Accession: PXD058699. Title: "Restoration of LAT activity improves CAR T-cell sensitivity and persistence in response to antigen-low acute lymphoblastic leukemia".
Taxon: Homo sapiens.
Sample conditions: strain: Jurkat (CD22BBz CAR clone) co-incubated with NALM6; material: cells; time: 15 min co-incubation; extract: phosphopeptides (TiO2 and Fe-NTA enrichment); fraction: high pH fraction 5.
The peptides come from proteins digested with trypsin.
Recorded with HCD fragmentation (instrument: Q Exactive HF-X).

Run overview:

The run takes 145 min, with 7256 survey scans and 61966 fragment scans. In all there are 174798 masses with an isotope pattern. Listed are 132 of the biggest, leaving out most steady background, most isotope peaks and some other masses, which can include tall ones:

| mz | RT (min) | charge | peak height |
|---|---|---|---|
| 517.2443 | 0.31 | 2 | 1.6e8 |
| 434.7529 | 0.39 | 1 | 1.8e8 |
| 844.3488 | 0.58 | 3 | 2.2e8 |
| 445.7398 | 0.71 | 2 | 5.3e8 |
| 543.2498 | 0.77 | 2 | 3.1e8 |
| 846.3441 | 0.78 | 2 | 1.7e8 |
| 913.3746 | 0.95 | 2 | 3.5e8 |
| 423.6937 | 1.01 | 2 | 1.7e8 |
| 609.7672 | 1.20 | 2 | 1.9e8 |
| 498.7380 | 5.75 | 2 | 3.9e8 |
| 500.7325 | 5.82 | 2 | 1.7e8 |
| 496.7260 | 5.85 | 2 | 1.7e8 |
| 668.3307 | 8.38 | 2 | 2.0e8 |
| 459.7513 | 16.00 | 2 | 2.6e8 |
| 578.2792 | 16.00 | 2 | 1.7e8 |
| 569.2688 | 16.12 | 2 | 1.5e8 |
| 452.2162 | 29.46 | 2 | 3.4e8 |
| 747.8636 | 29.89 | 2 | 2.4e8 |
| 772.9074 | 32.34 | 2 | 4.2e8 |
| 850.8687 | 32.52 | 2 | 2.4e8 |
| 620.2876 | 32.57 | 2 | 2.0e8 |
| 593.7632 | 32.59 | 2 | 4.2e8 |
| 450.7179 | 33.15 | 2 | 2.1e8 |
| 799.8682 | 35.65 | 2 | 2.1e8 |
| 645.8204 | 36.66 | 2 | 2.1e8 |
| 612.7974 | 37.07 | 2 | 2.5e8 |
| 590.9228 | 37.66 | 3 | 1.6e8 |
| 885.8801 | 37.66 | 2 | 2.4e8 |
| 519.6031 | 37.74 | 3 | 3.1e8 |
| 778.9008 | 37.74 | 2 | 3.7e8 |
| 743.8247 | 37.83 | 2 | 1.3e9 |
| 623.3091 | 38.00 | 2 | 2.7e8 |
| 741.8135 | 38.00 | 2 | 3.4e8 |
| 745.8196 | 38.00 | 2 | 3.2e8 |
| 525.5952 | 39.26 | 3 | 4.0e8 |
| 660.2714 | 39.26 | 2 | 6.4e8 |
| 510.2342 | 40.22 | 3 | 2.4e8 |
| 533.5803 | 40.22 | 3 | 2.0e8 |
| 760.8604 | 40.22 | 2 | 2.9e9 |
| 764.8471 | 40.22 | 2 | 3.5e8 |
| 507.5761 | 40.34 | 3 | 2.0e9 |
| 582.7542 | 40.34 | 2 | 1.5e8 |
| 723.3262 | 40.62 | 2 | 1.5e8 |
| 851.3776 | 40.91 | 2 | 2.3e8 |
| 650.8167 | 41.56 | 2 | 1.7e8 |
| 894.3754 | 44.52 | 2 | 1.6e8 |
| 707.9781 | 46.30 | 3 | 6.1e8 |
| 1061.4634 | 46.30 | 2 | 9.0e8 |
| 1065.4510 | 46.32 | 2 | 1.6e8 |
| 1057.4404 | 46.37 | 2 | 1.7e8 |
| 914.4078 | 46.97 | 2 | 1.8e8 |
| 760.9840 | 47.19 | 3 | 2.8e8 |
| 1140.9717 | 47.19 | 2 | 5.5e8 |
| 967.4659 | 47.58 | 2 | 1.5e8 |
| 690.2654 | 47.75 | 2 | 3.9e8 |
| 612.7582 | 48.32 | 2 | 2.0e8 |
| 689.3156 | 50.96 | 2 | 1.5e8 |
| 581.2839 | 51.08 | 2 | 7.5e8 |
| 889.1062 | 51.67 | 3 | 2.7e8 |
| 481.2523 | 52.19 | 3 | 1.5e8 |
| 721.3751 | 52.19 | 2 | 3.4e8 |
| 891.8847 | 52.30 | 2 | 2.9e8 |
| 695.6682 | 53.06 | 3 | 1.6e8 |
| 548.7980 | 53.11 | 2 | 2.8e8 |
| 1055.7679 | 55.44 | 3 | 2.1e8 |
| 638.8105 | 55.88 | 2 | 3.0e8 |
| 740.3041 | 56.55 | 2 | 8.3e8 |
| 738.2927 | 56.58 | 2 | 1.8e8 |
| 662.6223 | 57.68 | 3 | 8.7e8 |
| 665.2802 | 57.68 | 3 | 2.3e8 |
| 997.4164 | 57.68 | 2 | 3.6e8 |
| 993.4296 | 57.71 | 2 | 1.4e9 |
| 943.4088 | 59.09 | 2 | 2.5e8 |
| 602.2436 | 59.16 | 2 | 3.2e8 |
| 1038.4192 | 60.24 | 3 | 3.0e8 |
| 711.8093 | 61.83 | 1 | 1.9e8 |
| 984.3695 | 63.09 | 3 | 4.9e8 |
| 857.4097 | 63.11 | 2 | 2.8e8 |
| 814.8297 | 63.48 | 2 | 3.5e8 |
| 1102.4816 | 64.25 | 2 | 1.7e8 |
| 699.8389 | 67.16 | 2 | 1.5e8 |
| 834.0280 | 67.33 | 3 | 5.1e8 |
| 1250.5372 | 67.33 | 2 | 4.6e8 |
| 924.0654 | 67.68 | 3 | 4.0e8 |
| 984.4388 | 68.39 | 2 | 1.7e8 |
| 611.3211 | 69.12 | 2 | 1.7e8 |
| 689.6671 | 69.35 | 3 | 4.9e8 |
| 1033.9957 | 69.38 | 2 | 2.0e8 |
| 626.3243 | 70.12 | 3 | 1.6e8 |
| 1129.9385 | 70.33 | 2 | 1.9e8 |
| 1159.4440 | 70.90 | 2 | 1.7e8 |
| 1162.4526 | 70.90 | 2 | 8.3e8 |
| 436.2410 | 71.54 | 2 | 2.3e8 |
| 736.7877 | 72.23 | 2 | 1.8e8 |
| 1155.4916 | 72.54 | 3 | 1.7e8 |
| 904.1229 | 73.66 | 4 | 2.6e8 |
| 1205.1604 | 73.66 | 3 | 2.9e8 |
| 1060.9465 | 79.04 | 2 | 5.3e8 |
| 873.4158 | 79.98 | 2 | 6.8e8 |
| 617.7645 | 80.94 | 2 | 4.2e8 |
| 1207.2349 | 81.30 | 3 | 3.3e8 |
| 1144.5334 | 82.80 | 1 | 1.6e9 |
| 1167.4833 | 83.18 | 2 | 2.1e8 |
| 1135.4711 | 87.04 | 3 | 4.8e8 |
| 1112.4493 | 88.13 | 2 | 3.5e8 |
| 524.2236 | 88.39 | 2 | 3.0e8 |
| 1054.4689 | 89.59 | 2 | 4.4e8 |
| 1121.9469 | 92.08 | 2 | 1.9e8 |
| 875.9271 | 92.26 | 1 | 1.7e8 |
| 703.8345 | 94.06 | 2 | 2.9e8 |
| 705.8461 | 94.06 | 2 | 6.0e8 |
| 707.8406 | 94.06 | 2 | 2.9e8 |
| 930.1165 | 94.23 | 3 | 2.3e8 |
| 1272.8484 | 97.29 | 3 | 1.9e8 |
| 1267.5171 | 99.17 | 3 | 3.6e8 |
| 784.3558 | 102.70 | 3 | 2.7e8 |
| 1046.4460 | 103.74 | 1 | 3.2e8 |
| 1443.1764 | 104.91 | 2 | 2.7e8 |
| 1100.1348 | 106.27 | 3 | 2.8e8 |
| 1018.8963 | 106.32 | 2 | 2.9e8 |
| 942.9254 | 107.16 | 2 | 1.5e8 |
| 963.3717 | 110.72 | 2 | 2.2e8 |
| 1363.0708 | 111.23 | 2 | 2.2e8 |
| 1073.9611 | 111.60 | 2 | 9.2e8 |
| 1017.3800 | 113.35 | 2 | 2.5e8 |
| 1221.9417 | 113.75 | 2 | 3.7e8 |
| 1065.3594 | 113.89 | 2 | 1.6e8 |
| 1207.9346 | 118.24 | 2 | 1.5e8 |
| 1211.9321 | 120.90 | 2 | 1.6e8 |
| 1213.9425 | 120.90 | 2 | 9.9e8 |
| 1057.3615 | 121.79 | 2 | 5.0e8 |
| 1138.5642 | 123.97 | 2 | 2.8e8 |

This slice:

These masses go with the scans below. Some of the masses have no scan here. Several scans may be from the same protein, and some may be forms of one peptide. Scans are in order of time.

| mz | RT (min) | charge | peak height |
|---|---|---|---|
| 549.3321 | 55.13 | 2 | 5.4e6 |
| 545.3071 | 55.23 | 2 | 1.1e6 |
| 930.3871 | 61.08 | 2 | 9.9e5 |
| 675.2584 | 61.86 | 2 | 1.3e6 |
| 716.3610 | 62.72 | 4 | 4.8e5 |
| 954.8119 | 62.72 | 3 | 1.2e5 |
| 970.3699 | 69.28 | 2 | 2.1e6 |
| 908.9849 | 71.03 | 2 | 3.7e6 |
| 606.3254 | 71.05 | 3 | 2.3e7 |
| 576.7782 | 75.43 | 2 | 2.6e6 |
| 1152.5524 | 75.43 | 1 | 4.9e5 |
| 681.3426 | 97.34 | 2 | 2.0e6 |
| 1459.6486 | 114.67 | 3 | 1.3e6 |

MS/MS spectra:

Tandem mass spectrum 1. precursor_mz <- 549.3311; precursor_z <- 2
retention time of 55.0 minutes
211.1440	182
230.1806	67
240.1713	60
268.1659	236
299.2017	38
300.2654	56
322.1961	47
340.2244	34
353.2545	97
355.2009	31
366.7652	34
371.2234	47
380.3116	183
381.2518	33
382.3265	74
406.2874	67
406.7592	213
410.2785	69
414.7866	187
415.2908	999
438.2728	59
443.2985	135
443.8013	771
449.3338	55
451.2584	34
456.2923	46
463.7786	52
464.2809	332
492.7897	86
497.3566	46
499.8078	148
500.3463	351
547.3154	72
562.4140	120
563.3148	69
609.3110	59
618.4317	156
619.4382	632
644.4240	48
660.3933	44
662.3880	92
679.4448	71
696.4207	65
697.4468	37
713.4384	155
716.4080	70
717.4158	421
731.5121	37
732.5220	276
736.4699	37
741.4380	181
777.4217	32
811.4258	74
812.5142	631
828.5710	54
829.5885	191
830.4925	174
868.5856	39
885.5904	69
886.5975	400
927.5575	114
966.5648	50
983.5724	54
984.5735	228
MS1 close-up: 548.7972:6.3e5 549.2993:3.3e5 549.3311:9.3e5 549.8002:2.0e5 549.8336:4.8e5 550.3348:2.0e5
Fragment annotation:
- 211.1440: internal PL
- 230.1806: internal PK[Label:2H(4)]
- 240.1713: a3
- 268.1659: b3
- 353.2545: a4
- 366.7652: y7-98^2
- 380.3116: y3
- 381.2518: b4
- 410.2785: a5
- 415.2908: y8-98^2
- 438.2728: b5
- 443.8013: y9-98^2
- 449.3338: y4-98
- 464.2809: y8^2
- 492.7897: y9^2
- 500.3463: precursor-98^2
- 547.3154: y4
- 562.4140: y5-98
- 619.4382: y6-98
- 660.3933: y5
- 717.4158: y6
- 732.5220: y7-98
- 830.4925: y7
- 886.5975: y9-98
- 927.5575: y8
- 966.5648: y9-18
- 984.5735: y9
Suggested sequence: IGPLGLS[Phospho]PK[Label:2H(4)]K[Label:2H(4)] - very strong, 99%
From: Large ribosomal subunit protein uL11 (RPL12, P30050)

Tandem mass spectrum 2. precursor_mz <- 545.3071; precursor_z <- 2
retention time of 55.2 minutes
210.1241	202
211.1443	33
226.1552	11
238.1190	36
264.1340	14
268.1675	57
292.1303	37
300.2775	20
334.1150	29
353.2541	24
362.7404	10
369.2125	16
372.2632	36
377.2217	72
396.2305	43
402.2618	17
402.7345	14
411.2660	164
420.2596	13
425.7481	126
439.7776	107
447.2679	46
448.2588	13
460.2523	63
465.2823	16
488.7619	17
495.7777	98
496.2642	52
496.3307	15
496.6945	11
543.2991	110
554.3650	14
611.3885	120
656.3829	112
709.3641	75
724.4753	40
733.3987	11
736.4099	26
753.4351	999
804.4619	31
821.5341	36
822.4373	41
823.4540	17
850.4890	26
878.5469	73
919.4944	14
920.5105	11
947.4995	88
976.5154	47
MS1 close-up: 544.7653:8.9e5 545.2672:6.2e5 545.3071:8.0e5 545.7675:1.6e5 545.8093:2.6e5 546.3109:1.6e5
Compared with scan 1, this peptide measures about 8.05 Da lighter. Recurring here: that scan's b3. Shifted by that mass, divided by the ion's charge: that scan's y3 to 372.2632, y6 to 709.3641, y7 to 822.4373, y8 to 919.4944, y8^2 to 460.2523.
Fragment annotation:
- 268.1675: b3
- 362.7404: y7-98^2
- 372.2632: y3
- 411.2660: y8-98^2
- 420.2596: b5-18
- 439.7776: y9-98^2
- 460.2523: y8^2
- 488.7619: y9^2
- 554.3650: y5-98
- 611.3885: y6-98
- 709.3641: y6
- 724.4753: y7-98
- 821.5341: y8-98
- 822.4373: y7
- 878.5469: y9-98
- 919.4944: y8
- 976.5154: y9
Suggested sequence: IGPLGLS[Phospho]PKK - very strong, 99%
From: Large ribosomal subunit protein uL11 (RPL12, P30050)

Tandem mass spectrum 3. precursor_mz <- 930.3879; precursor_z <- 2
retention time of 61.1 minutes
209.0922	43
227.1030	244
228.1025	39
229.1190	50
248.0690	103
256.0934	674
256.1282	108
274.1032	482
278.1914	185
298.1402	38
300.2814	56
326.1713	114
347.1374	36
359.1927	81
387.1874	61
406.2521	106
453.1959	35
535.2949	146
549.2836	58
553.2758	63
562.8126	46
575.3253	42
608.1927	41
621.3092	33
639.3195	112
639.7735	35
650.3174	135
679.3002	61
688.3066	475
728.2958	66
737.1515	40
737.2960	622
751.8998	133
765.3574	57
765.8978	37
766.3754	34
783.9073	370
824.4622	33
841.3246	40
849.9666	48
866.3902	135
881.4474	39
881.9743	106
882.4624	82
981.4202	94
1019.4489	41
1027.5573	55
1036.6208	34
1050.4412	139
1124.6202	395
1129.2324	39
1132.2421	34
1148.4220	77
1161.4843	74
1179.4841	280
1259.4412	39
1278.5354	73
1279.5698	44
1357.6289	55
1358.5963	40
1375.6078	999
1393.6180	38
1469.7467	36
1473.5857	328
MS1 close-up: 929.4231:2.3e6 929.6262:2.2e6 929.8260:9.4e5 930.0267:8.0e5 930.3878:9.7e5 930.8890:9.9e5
Fragment annotation:
- 229.1190: internal VE
- 256.0934: b3-18
- 274.1032: b3
- 278.1914: y2
- 326.1713: internal PVE
- 359.1927: a4
- 387.1874: b4
- 406.2521: y4
- 535.2949: y5
- 608.1927: internal PVES[Phospho]D
- 639.7735: y12-98^2
- 650.3174: y6
- 688.3066: y13-98^2
- 728.2958: y13-18^2
- 737.2960: y13^2
- 866.3902: y8
- 981.4202: y9
- 1050.4412: y10-98
- 1148.4220: y10
- 1179.4841: y11-98
- 1259.4412: y11-18
- 1375.6078: y13-98
- 1473.5857: y13
Suggested sequence: DSAIPVES[Phospho]DTDDEGAPR[Label:13C(6)] - very strong, 99%
From: 60S ribosomal export protein NMD3 (NMD3, Q96D46)

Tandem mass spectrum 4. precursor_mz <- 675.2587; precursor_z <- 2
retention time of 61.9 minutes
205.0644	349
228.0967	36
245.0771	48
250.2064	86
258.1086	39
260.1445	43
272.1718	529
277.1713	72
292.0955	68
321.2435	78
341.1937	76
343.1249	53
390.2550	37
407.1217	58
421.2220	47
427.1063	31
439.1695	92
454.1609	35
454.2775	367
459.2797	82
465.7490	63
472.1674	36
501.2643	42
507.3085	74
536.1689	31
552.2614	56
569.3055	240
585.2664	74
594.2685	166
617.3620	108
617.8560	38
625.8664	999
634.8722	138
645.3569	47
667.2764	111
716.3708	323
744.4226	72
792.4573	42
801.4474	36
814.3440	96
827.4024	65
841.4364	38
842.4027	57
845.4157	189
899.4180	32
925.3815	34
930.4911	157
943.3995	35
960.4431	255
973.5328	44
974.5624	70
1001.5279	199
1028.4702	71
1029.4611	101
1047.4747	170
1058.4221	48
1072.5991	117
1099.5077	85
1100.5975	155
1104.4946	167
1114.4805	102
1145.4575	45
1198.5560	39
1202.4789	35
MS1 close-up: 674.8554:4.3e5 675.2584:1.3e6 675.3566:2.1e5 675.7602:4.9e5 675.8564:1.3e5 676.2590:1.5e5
Fragment annotation:
- 205.0644: b2
- 228.0967: b3-64
- 245.0771: internal DE
- 272.1718: y2
- 292.0955: b3
- 341.1937: y3-98
- 343.1249: b4-64
- 407.1217: b4
- 439.1695: y3
- 454.2775: y4-98
- 472.1674: b5-64
- 536.1689: b5
- 552.2614: y4
- 569.3055: y5-98
- 667.2764: y5
- 716.3708: y6-98
- 814.3440: y6
- 845.4157: y7-98
- 925.3815: y7-18
- 943.3995: y7
- 960.4431: y8-98
- 1047.4747: y9-98
- 1058.4221: y8
- 1104.4946: y10-98
- 1145.4575: y9
- 1202.4789: y10
Suggested sequence: M[Oxidation]GSDEFDIS[Phospho]PR - very strong, 99%
From: MAX gene-associated protein (MGA, Q8IWI9)

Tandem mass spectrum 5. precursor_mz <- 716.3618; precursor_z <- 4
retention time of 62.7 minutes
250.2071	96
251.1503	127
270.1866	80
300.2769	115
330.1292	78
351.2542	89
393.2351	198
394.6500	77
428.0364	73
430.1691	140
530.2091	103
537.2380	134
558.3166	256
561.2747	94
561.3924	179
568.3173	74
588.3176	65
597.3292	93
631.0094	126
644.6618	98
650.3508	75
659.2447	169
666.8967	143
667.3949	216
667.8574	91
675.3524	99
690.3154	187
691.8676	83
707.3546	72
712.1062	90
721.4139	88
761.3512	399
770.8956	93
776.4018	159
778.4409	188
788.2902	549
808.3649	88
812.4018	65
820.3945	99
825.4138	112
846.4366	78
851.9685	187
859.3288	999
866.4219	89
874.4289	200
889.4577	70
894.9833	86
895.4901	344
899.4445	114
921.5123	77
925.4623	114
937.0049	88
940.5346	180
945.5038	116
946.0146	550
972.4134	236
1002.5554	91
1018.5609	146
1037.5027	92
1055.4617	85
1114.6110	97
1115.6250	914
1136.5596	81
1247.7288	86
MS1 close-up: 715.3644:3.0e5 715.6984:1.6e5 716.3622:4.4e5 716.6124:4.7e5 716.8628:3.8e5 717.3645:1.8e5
Fragment annotation:
- 250.2071: y2
- 270.1866: internal HK[Label:2H(4)]
- 330.1292: b2
- 351.2542: y3
- 394.6500: b6^2
- 430.1691: b7^2
- 530.2091: b4
- 537.2380: b9^2
- 558.3166: y11^2
- 561.2747: b5-98
- 561.3924: y5
- 568.3173: y16^3
- 597.3292: y17^3
- 631.0094: y18^3
- 659.2447: b5
- 690.3154: b6-98
- 691.8676: precursor-98^4
- 712.1062: precursor-17^4
- 721.4139: y14^2
- 761.3512: b7-98
- 778.4409: y15^2
- 788.2902: b6
- 825.4138: b15-98^2
- 851.9685: y16^2
- 859.3288: b7
- 874.4289: b8-98
- 895.4901: y17^2
- 921.5123: y9
- 937.0049: y18-18^2
- 946.0146: y18^2
- 972.4134: b8
- 1002.5554: y19^2
- 1018.5609: y10
- 1055.4617: b9-18
- 1115.6250: y11
- 1247.7288: y12
Suggested sequence: R[Label:13C(6)]S[Phospho]EAEEAITSFNGHK[Label:2H(4)]PPGSSEPITVK[Label:2H(4)] - very strong, 99%
From: ELAV-like protein 1 (ELAVL1, Q15717)

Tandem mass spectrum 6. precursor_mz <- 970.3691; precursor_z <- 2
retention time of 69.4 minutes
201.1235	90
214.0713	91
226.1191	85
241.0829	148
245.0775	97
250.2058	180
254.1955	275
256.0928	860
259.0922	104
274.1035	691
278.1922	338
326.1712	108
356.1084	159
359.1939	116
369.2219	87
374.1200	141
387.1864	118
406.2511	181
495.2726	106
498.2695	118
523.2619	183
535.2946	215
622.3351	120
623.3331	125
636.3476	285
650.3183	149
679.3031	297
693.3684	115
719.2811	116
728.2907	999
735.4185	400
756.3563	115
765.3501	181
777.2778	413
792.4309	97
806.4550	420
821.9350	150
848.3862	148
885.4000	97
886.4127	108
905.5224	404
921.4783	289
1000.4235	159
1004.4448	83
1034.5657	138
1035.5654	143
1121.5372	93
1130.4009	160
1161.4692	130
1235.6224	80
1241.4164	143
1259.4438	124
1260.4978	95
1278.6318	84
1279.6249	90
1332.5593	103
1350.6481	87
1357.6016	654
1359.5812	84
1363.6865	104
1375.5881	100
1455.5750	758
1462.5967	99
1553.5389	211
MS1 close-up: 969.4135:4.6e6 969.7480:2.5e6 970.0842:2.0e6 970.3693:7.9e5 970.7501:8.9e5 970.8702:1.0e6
Relative to scan 3, the neutral mass is about 79.96 Da heavier. The peaks in common include scan 3's b3, b4, y2, y4, y5 and y6. Shifted by that mass, divided by the ion's charge: that scan's y13 to 1553.5389, y13^2 to 777.2778.
Fragment annotation:
- 226.1191: internal GAP
- 245.0775: internal DE
- 256.0928: b3-18
- 274.1035: b3
- 278.1922: y2
- 326.1712: internal PVE
- 359.1939: a4
- 387.1864: b4
- 406.2511: y4
- 535.2946: y5
- 650.3183: y6
- 728.2907: y13-98^2
- 765.3501: y7
- 777.2778: y13^2
- 848.3862: y8-98
- 1130.4009: y10-98
- 1259.4438: y11-98
- 1455.5750: y13-98
- 1553.5389: y13
Suggested sequence: DSAIPVES[Phospho]DT[Phospho]DDEGAPR[Label:13C(6)] - very strong, 99%
From: 60S ribosomal export protein NMD3 (NMD3, Q96D46)

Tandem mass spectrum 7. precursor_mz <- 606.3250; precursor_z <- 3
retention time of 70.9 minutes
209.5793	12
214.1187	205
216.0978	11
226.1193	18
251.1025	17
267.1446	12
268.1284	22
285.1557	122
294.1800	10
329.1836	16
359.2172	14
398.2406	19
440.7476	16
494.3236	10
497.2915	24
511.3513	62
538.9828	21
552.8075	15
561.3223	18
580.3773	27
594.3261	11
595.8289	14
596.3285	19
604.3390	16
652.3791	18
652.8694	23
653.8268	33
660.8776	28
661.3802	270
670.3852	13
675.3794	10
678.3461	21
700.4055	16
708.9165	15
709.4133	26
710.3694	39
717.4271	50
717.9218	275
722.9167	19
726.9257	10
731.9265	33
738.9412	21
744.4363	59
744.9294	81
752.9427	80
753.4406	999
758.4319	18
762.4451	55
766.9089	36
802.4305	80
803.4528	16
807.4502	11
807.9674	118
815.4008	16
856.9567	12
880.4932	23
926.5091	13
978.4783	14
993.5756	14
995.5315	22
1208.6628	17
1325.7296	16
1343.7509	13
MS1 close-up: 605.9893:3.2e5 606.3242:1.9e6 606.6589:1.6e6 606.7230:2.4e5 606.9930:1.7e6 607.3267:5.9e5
Fragment annotation:
- 214.1187: b2
- 216.0978: internal SQ
- 267.1446: b3-18
- 268.1284: b3-17
- 285.1557: b3
- 329.1836: internal LSQ
- 359.2172: y6-98^2
- 398.2406: b4
- 440.7476: y7-98^2
- 494.3236: y4-17
- 497.2915: y8-98^2
- 511.3513: y4
- 561.3223: y9-98^2
- 580.3773: y5-98
- 653.8268: y10^2
- 661.3802: y11-98^2
- 678.3461: y5
- 710.3694: y11^2
- 717.4271: y6-98
- 717.9218: y12-98^2
- 753.4406: y13-98^2
- 766.9089: y12^2
- 802.4305: y13^2
- 815.4008: y6
- 880.4932: y7-98
- 978.4783: y7
- 993.5756: y8-98
Suggested sequence: NVALLSQLYHS[Phospho]PAR[Label:13C(6)]R[Label:13C(6)] - very strong, 99%
From: ELAV-like protein 1 (ELAVL1, Q15717)

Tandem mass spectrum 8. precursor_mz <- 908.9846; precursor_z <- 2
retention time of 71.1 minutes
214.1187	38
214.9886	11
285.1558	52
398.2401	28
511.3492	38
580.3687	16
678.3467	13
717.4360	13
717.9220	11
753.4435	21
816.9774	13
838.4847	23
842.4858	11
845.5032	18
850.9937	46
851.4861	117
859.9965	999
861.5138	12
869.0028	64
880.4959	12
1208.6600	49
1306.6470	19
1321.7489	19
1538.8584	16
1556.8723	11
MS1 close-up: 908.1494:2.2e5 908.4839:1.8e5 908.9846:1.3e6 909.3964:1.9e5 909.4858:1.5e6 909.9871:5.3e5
The same neutral mass as scan 7, in a different charge state and at about the same time. Recurring here: scan 7's b2, b3, b4, y4 and y5.
Fragment annotation:
- 214.1187: b2
- 285.1558: b3
- 398.2401: b4
- 511.3492: y4
- 580.3687: y5-98
- 678.3467: y5
- 717.4360: y6-98
- 717.9220: y12-98^2
- 753.4435: y13-98^2
- 859.9965: precursor-98^2
- 880.4959: y7-98
- 1306.6470: y10
- 1321.7489: y11-98
- 1538.8584: b14-98
Suggested sequence: NVALLSQLYHS[Phospho]PAR[Label:13C(6)]R[Label:13C(6)] - very strong, 99%
From: ELAV-like protein 1 (ELAVL1, Q15717)

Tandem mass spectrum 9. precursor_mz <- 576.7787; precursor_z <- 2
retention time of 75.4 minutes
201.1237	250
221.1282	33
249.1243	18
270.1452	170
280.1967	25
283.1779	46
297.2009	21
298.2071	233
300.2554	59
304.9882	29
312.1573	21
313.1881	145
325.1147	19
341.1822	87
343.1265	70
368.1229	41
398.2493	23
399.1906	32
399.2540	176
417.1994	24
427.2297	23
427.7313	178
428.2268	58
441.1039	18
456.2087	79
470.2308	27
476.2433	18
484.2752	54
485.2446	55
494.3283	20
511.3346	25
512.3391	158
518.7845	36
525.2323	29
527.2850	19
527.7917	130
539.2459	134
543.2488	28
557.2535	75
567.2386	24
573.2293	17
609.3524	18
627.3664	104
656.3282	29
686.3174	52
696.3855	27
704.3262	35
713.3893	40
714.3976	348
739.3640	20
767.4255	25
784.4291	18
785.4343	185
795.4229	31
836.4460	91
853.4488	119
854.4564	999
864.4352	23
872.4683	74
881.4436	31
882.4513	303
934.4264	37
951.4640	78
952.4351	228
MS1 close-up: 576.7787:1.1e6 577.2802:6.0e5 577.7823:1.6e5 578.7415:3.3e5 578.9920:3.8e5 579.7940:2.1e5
Fragment annotation:
- 201.1237: b2
- 221.1282: internal TF-28
- 249.1243: internal TF
- 270.1452: b3-98
- 280.1967: y2-18
- 298.2071: y2
- 341.1822: b4-98
- 368.1229: b3
- 399.2540: y3
- 417.1994: internal SDLT
- 427.7313: y8-98^2
- 441.1039: internal S[Phospho]ASD
- 484.2752: y9-98^2
- 494.3283: y4-18
- 512.3391: y4
- 527.7917: precursor-98^2
- 609.3524: y5-18
- 627.3664: y5
- 656.3282: b7-98
- 696.3855: y6-18
- 714.3976: y6
- 767.4255: y7-18
- 785.4343: y7
- 854.4564: y8-98
- 934.4264: y8-18
- 952.4351: y8
Suggested sequence: SIS[Phospho]ASDLTFK[Label:2H(4)] - very strong, 99%
From: Coiled-coil domain-containing protein 18 (CCDC18, Q5T9S5)

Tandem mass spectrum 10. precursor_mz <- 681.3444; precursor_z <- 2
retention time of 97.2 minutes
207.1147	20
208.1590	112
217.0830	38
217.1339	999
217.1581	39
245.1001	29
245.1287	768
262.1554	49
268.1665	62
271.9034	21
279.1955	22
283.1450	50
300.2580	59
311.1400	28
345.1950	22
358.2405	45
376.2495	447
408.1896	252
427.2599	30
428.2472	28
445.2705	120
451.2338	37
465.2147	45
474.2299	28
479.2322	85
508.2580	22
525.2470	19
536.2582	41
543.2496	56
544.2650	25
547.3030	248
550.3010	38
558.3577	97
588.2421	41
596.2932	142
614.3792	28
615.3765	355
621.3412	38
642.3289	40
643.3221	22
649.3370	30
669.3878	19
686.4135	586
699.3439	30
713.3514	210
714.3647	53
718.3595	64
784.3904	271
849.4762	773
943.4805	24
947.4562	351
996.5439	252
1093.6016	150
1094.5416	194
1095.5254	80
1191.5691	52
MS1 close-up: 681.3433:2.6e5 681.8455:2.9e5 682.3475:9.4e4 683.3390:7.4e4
Fragment annotation:
- 208.1590: y2
- 217.1339: internal PF-28
- 245.1287: internal PF
- 268.1665: b3
- 279.1955: y3
- 283.1450: internal FY-28
- 311.1400: internal FY
- 358.2405: y4-18
- 376.2495: y4
- 408.1896: internal PFY
- 445.2705: y5-98
- 474.2299: y9^2
- 479.2322: internal PFYA
- 525.2470: y5-18
- 543.2496: y5
- 547.3030: y11-98^2
- 558.3577: y6-98
- 596.2932: y11^2
- 615.3765: y7-98
- 621.3412: a6
- 649.3370: b6
- 686.4135: y8-98
- 713.3514: y7
- 784.3904: y8
- 849.4762: y9-98
- 947.4562: y9
- 996.5439: y10-98
- 1093.6016: y11-98
- 1094.5416: y10
- 1191.5691: y11
Suggested sequence: GLPFYAGLS[Phospho]PAGK[Label:2H(4)] - very strong, 99%
From: MAX gene-associated protein (MGA, Q8IWI9)

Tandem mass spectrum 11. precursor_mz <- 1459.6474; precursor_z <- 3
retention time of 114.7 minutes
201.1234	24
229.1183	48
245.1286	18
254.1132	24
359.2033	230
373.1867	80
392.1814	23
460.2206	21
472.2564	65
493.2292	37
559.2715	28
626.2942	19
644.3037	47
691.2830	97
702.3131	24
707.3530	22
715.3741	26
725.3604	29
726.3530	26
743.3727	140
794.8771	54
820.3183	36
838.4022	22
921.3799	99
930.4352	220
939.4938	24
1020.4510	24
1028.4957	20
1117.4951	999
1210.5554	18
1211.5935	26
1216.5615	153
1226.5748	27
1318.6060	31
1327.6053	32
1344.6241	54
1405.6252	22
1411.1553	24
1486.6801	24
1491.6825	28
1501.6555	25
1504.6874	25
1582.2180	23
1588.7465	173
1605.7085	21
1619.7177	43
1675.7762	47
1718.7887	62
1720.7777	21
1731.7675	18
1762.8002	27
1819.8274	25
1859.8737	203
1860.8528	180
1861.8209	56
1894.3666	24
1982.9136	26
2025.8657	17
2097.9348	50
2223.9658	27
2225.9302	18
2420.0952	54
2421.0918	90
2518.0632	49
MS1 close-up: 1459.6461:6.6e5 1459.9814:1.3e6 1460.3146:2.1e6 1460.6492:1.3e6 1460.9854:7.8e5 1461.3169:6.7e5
Fragment annotation:
- 201.1234: a2
- 229.1183: b2
- 245.1286: y2-17
- 359.2033: y3
- 373.1867: internal PFQ
- 392.1814: b3
- 460.2206: internal SPFQ
- 472.2564: internal PFQV
- 493.2292: b4
- 644.3037: internal PSSPFQ
- 691.2830: y6
- 794.8771: y14^2
- 820.3183: y7
- 838.4022: y15^2
- 921.3799: y8
- 930.4352: y17^2
- 1020.4510: y9
- 1028.4957: y19^2
- 1117.4951: y10
- 1210.5554: b22-98^2
- 1216.5615: y11
- 1318.6060: b11
- 1327.6053: y12-17
- 1344.6241: y12
- 1405.6252: b12
- 1491.6825: y13
- 1504.6874: b13
- 1588.7465: y14
- 1619.7177: b14
- 1675.7762: y15
- 1718.7887: b15
- 1762.8002: y16
- 1819.8274: b16
- 1859.8737: y17
- 1982.9136: b17
- 2097.9348: b18
- 2223.9658: b20-98
- 2420.0952: b22-98
- 2421.0918: b22-98 isotope
- 2518.0632: b22
Suggested sequence: VEYTPYEEGLHSVDVTYDGS[Phospho]PVPSSPFQVPVTEGC[Carbamidomethyl]DPSR - very strong, 99%
From: Filamin-A (FLNA, P21333)

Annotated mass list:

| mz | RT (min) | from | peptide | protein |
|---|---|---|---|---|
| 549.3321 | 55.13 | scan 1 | IGPLGLS[Phospho]PK[Label:2H(4)]K[Label:2H(4)] | RPL12 |
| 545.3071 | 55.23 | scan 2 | IGPLGLS[Phospho]PKK | RPL12 |
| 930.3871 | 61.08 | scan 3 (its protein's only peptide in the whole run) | DSAIPVES[Phospho]DTDDEGAPR[Label:13C(6)] | NMD3 (rests on one peptide) |
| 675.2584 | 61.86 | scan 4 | M[Oxidation]GSDEFDIS[Phospho]PR | MGA |
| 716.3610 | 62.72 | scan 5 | R[Label:13C(6)]S[Phospho]EAEEAITSFNGHK[Label:2H(4)]PPGSSEPITVK[Label:2H(4)] | ELAVL1 |
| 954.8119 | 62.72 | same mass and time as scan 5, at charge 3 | R[Label:13C(6)]S[Phospho]EAEEAITSFNGHK[Label:2H(4)]PPGSSEPITVK[Label:2H(4)] | ELAVL1 |
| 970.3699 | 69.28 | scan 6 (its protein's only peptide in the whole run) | DSAIPVES[Phospho]DT[Phospho]DDEGAPR[Label:13C(6)] | NMD3 (rests on one peptide) |
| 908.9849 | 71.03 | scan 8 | NVALLSQLYHS[Phospho]PAR[Label:13C(6)]R[Label:13C(6)] | ELAVL1 |
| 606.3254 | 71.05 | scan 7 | NVALLSQLYHS[Phospho]PAR[Label:13C(6)]R[Label:13C(6)] | ELAVL1 |
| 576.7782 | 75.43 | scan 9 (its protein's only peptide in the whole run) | SIS[Phospho]ASDLTFK[Label:2H(4)] | CCDC18 (rests on one peptide) |
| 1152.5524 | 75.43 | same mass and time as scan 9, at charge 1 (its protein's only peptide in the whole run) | SIS[Phospho]ASDLTFK[Label:2H(4)] | CCDC18 (rests on one peptide) |
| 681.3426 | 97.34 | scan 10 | GLPFYAGLS[Phospho]PAGK[Label:2H(4)] | MGA |
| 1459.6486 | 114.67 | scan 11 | VEYTPYEEGLHSVDVTYDGS[Phospho]PVPSSPFQVPVTEGC[Carbamidomethyl]DPSR | FLNA |

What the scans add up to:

- Scans 4 and 10: 2 peptides of MAX gene-associated protein (MGA, Q8IWI9). These scans cover residues 1449-1461 and 2533-2543 of its 3065 residues.
- Scans 5, 7 and 8: 2 peptides of ELAV-like protein 1 (ELAVL1, Q15717). These scans cover residues 157-182 and 192-206 of its 326 residues.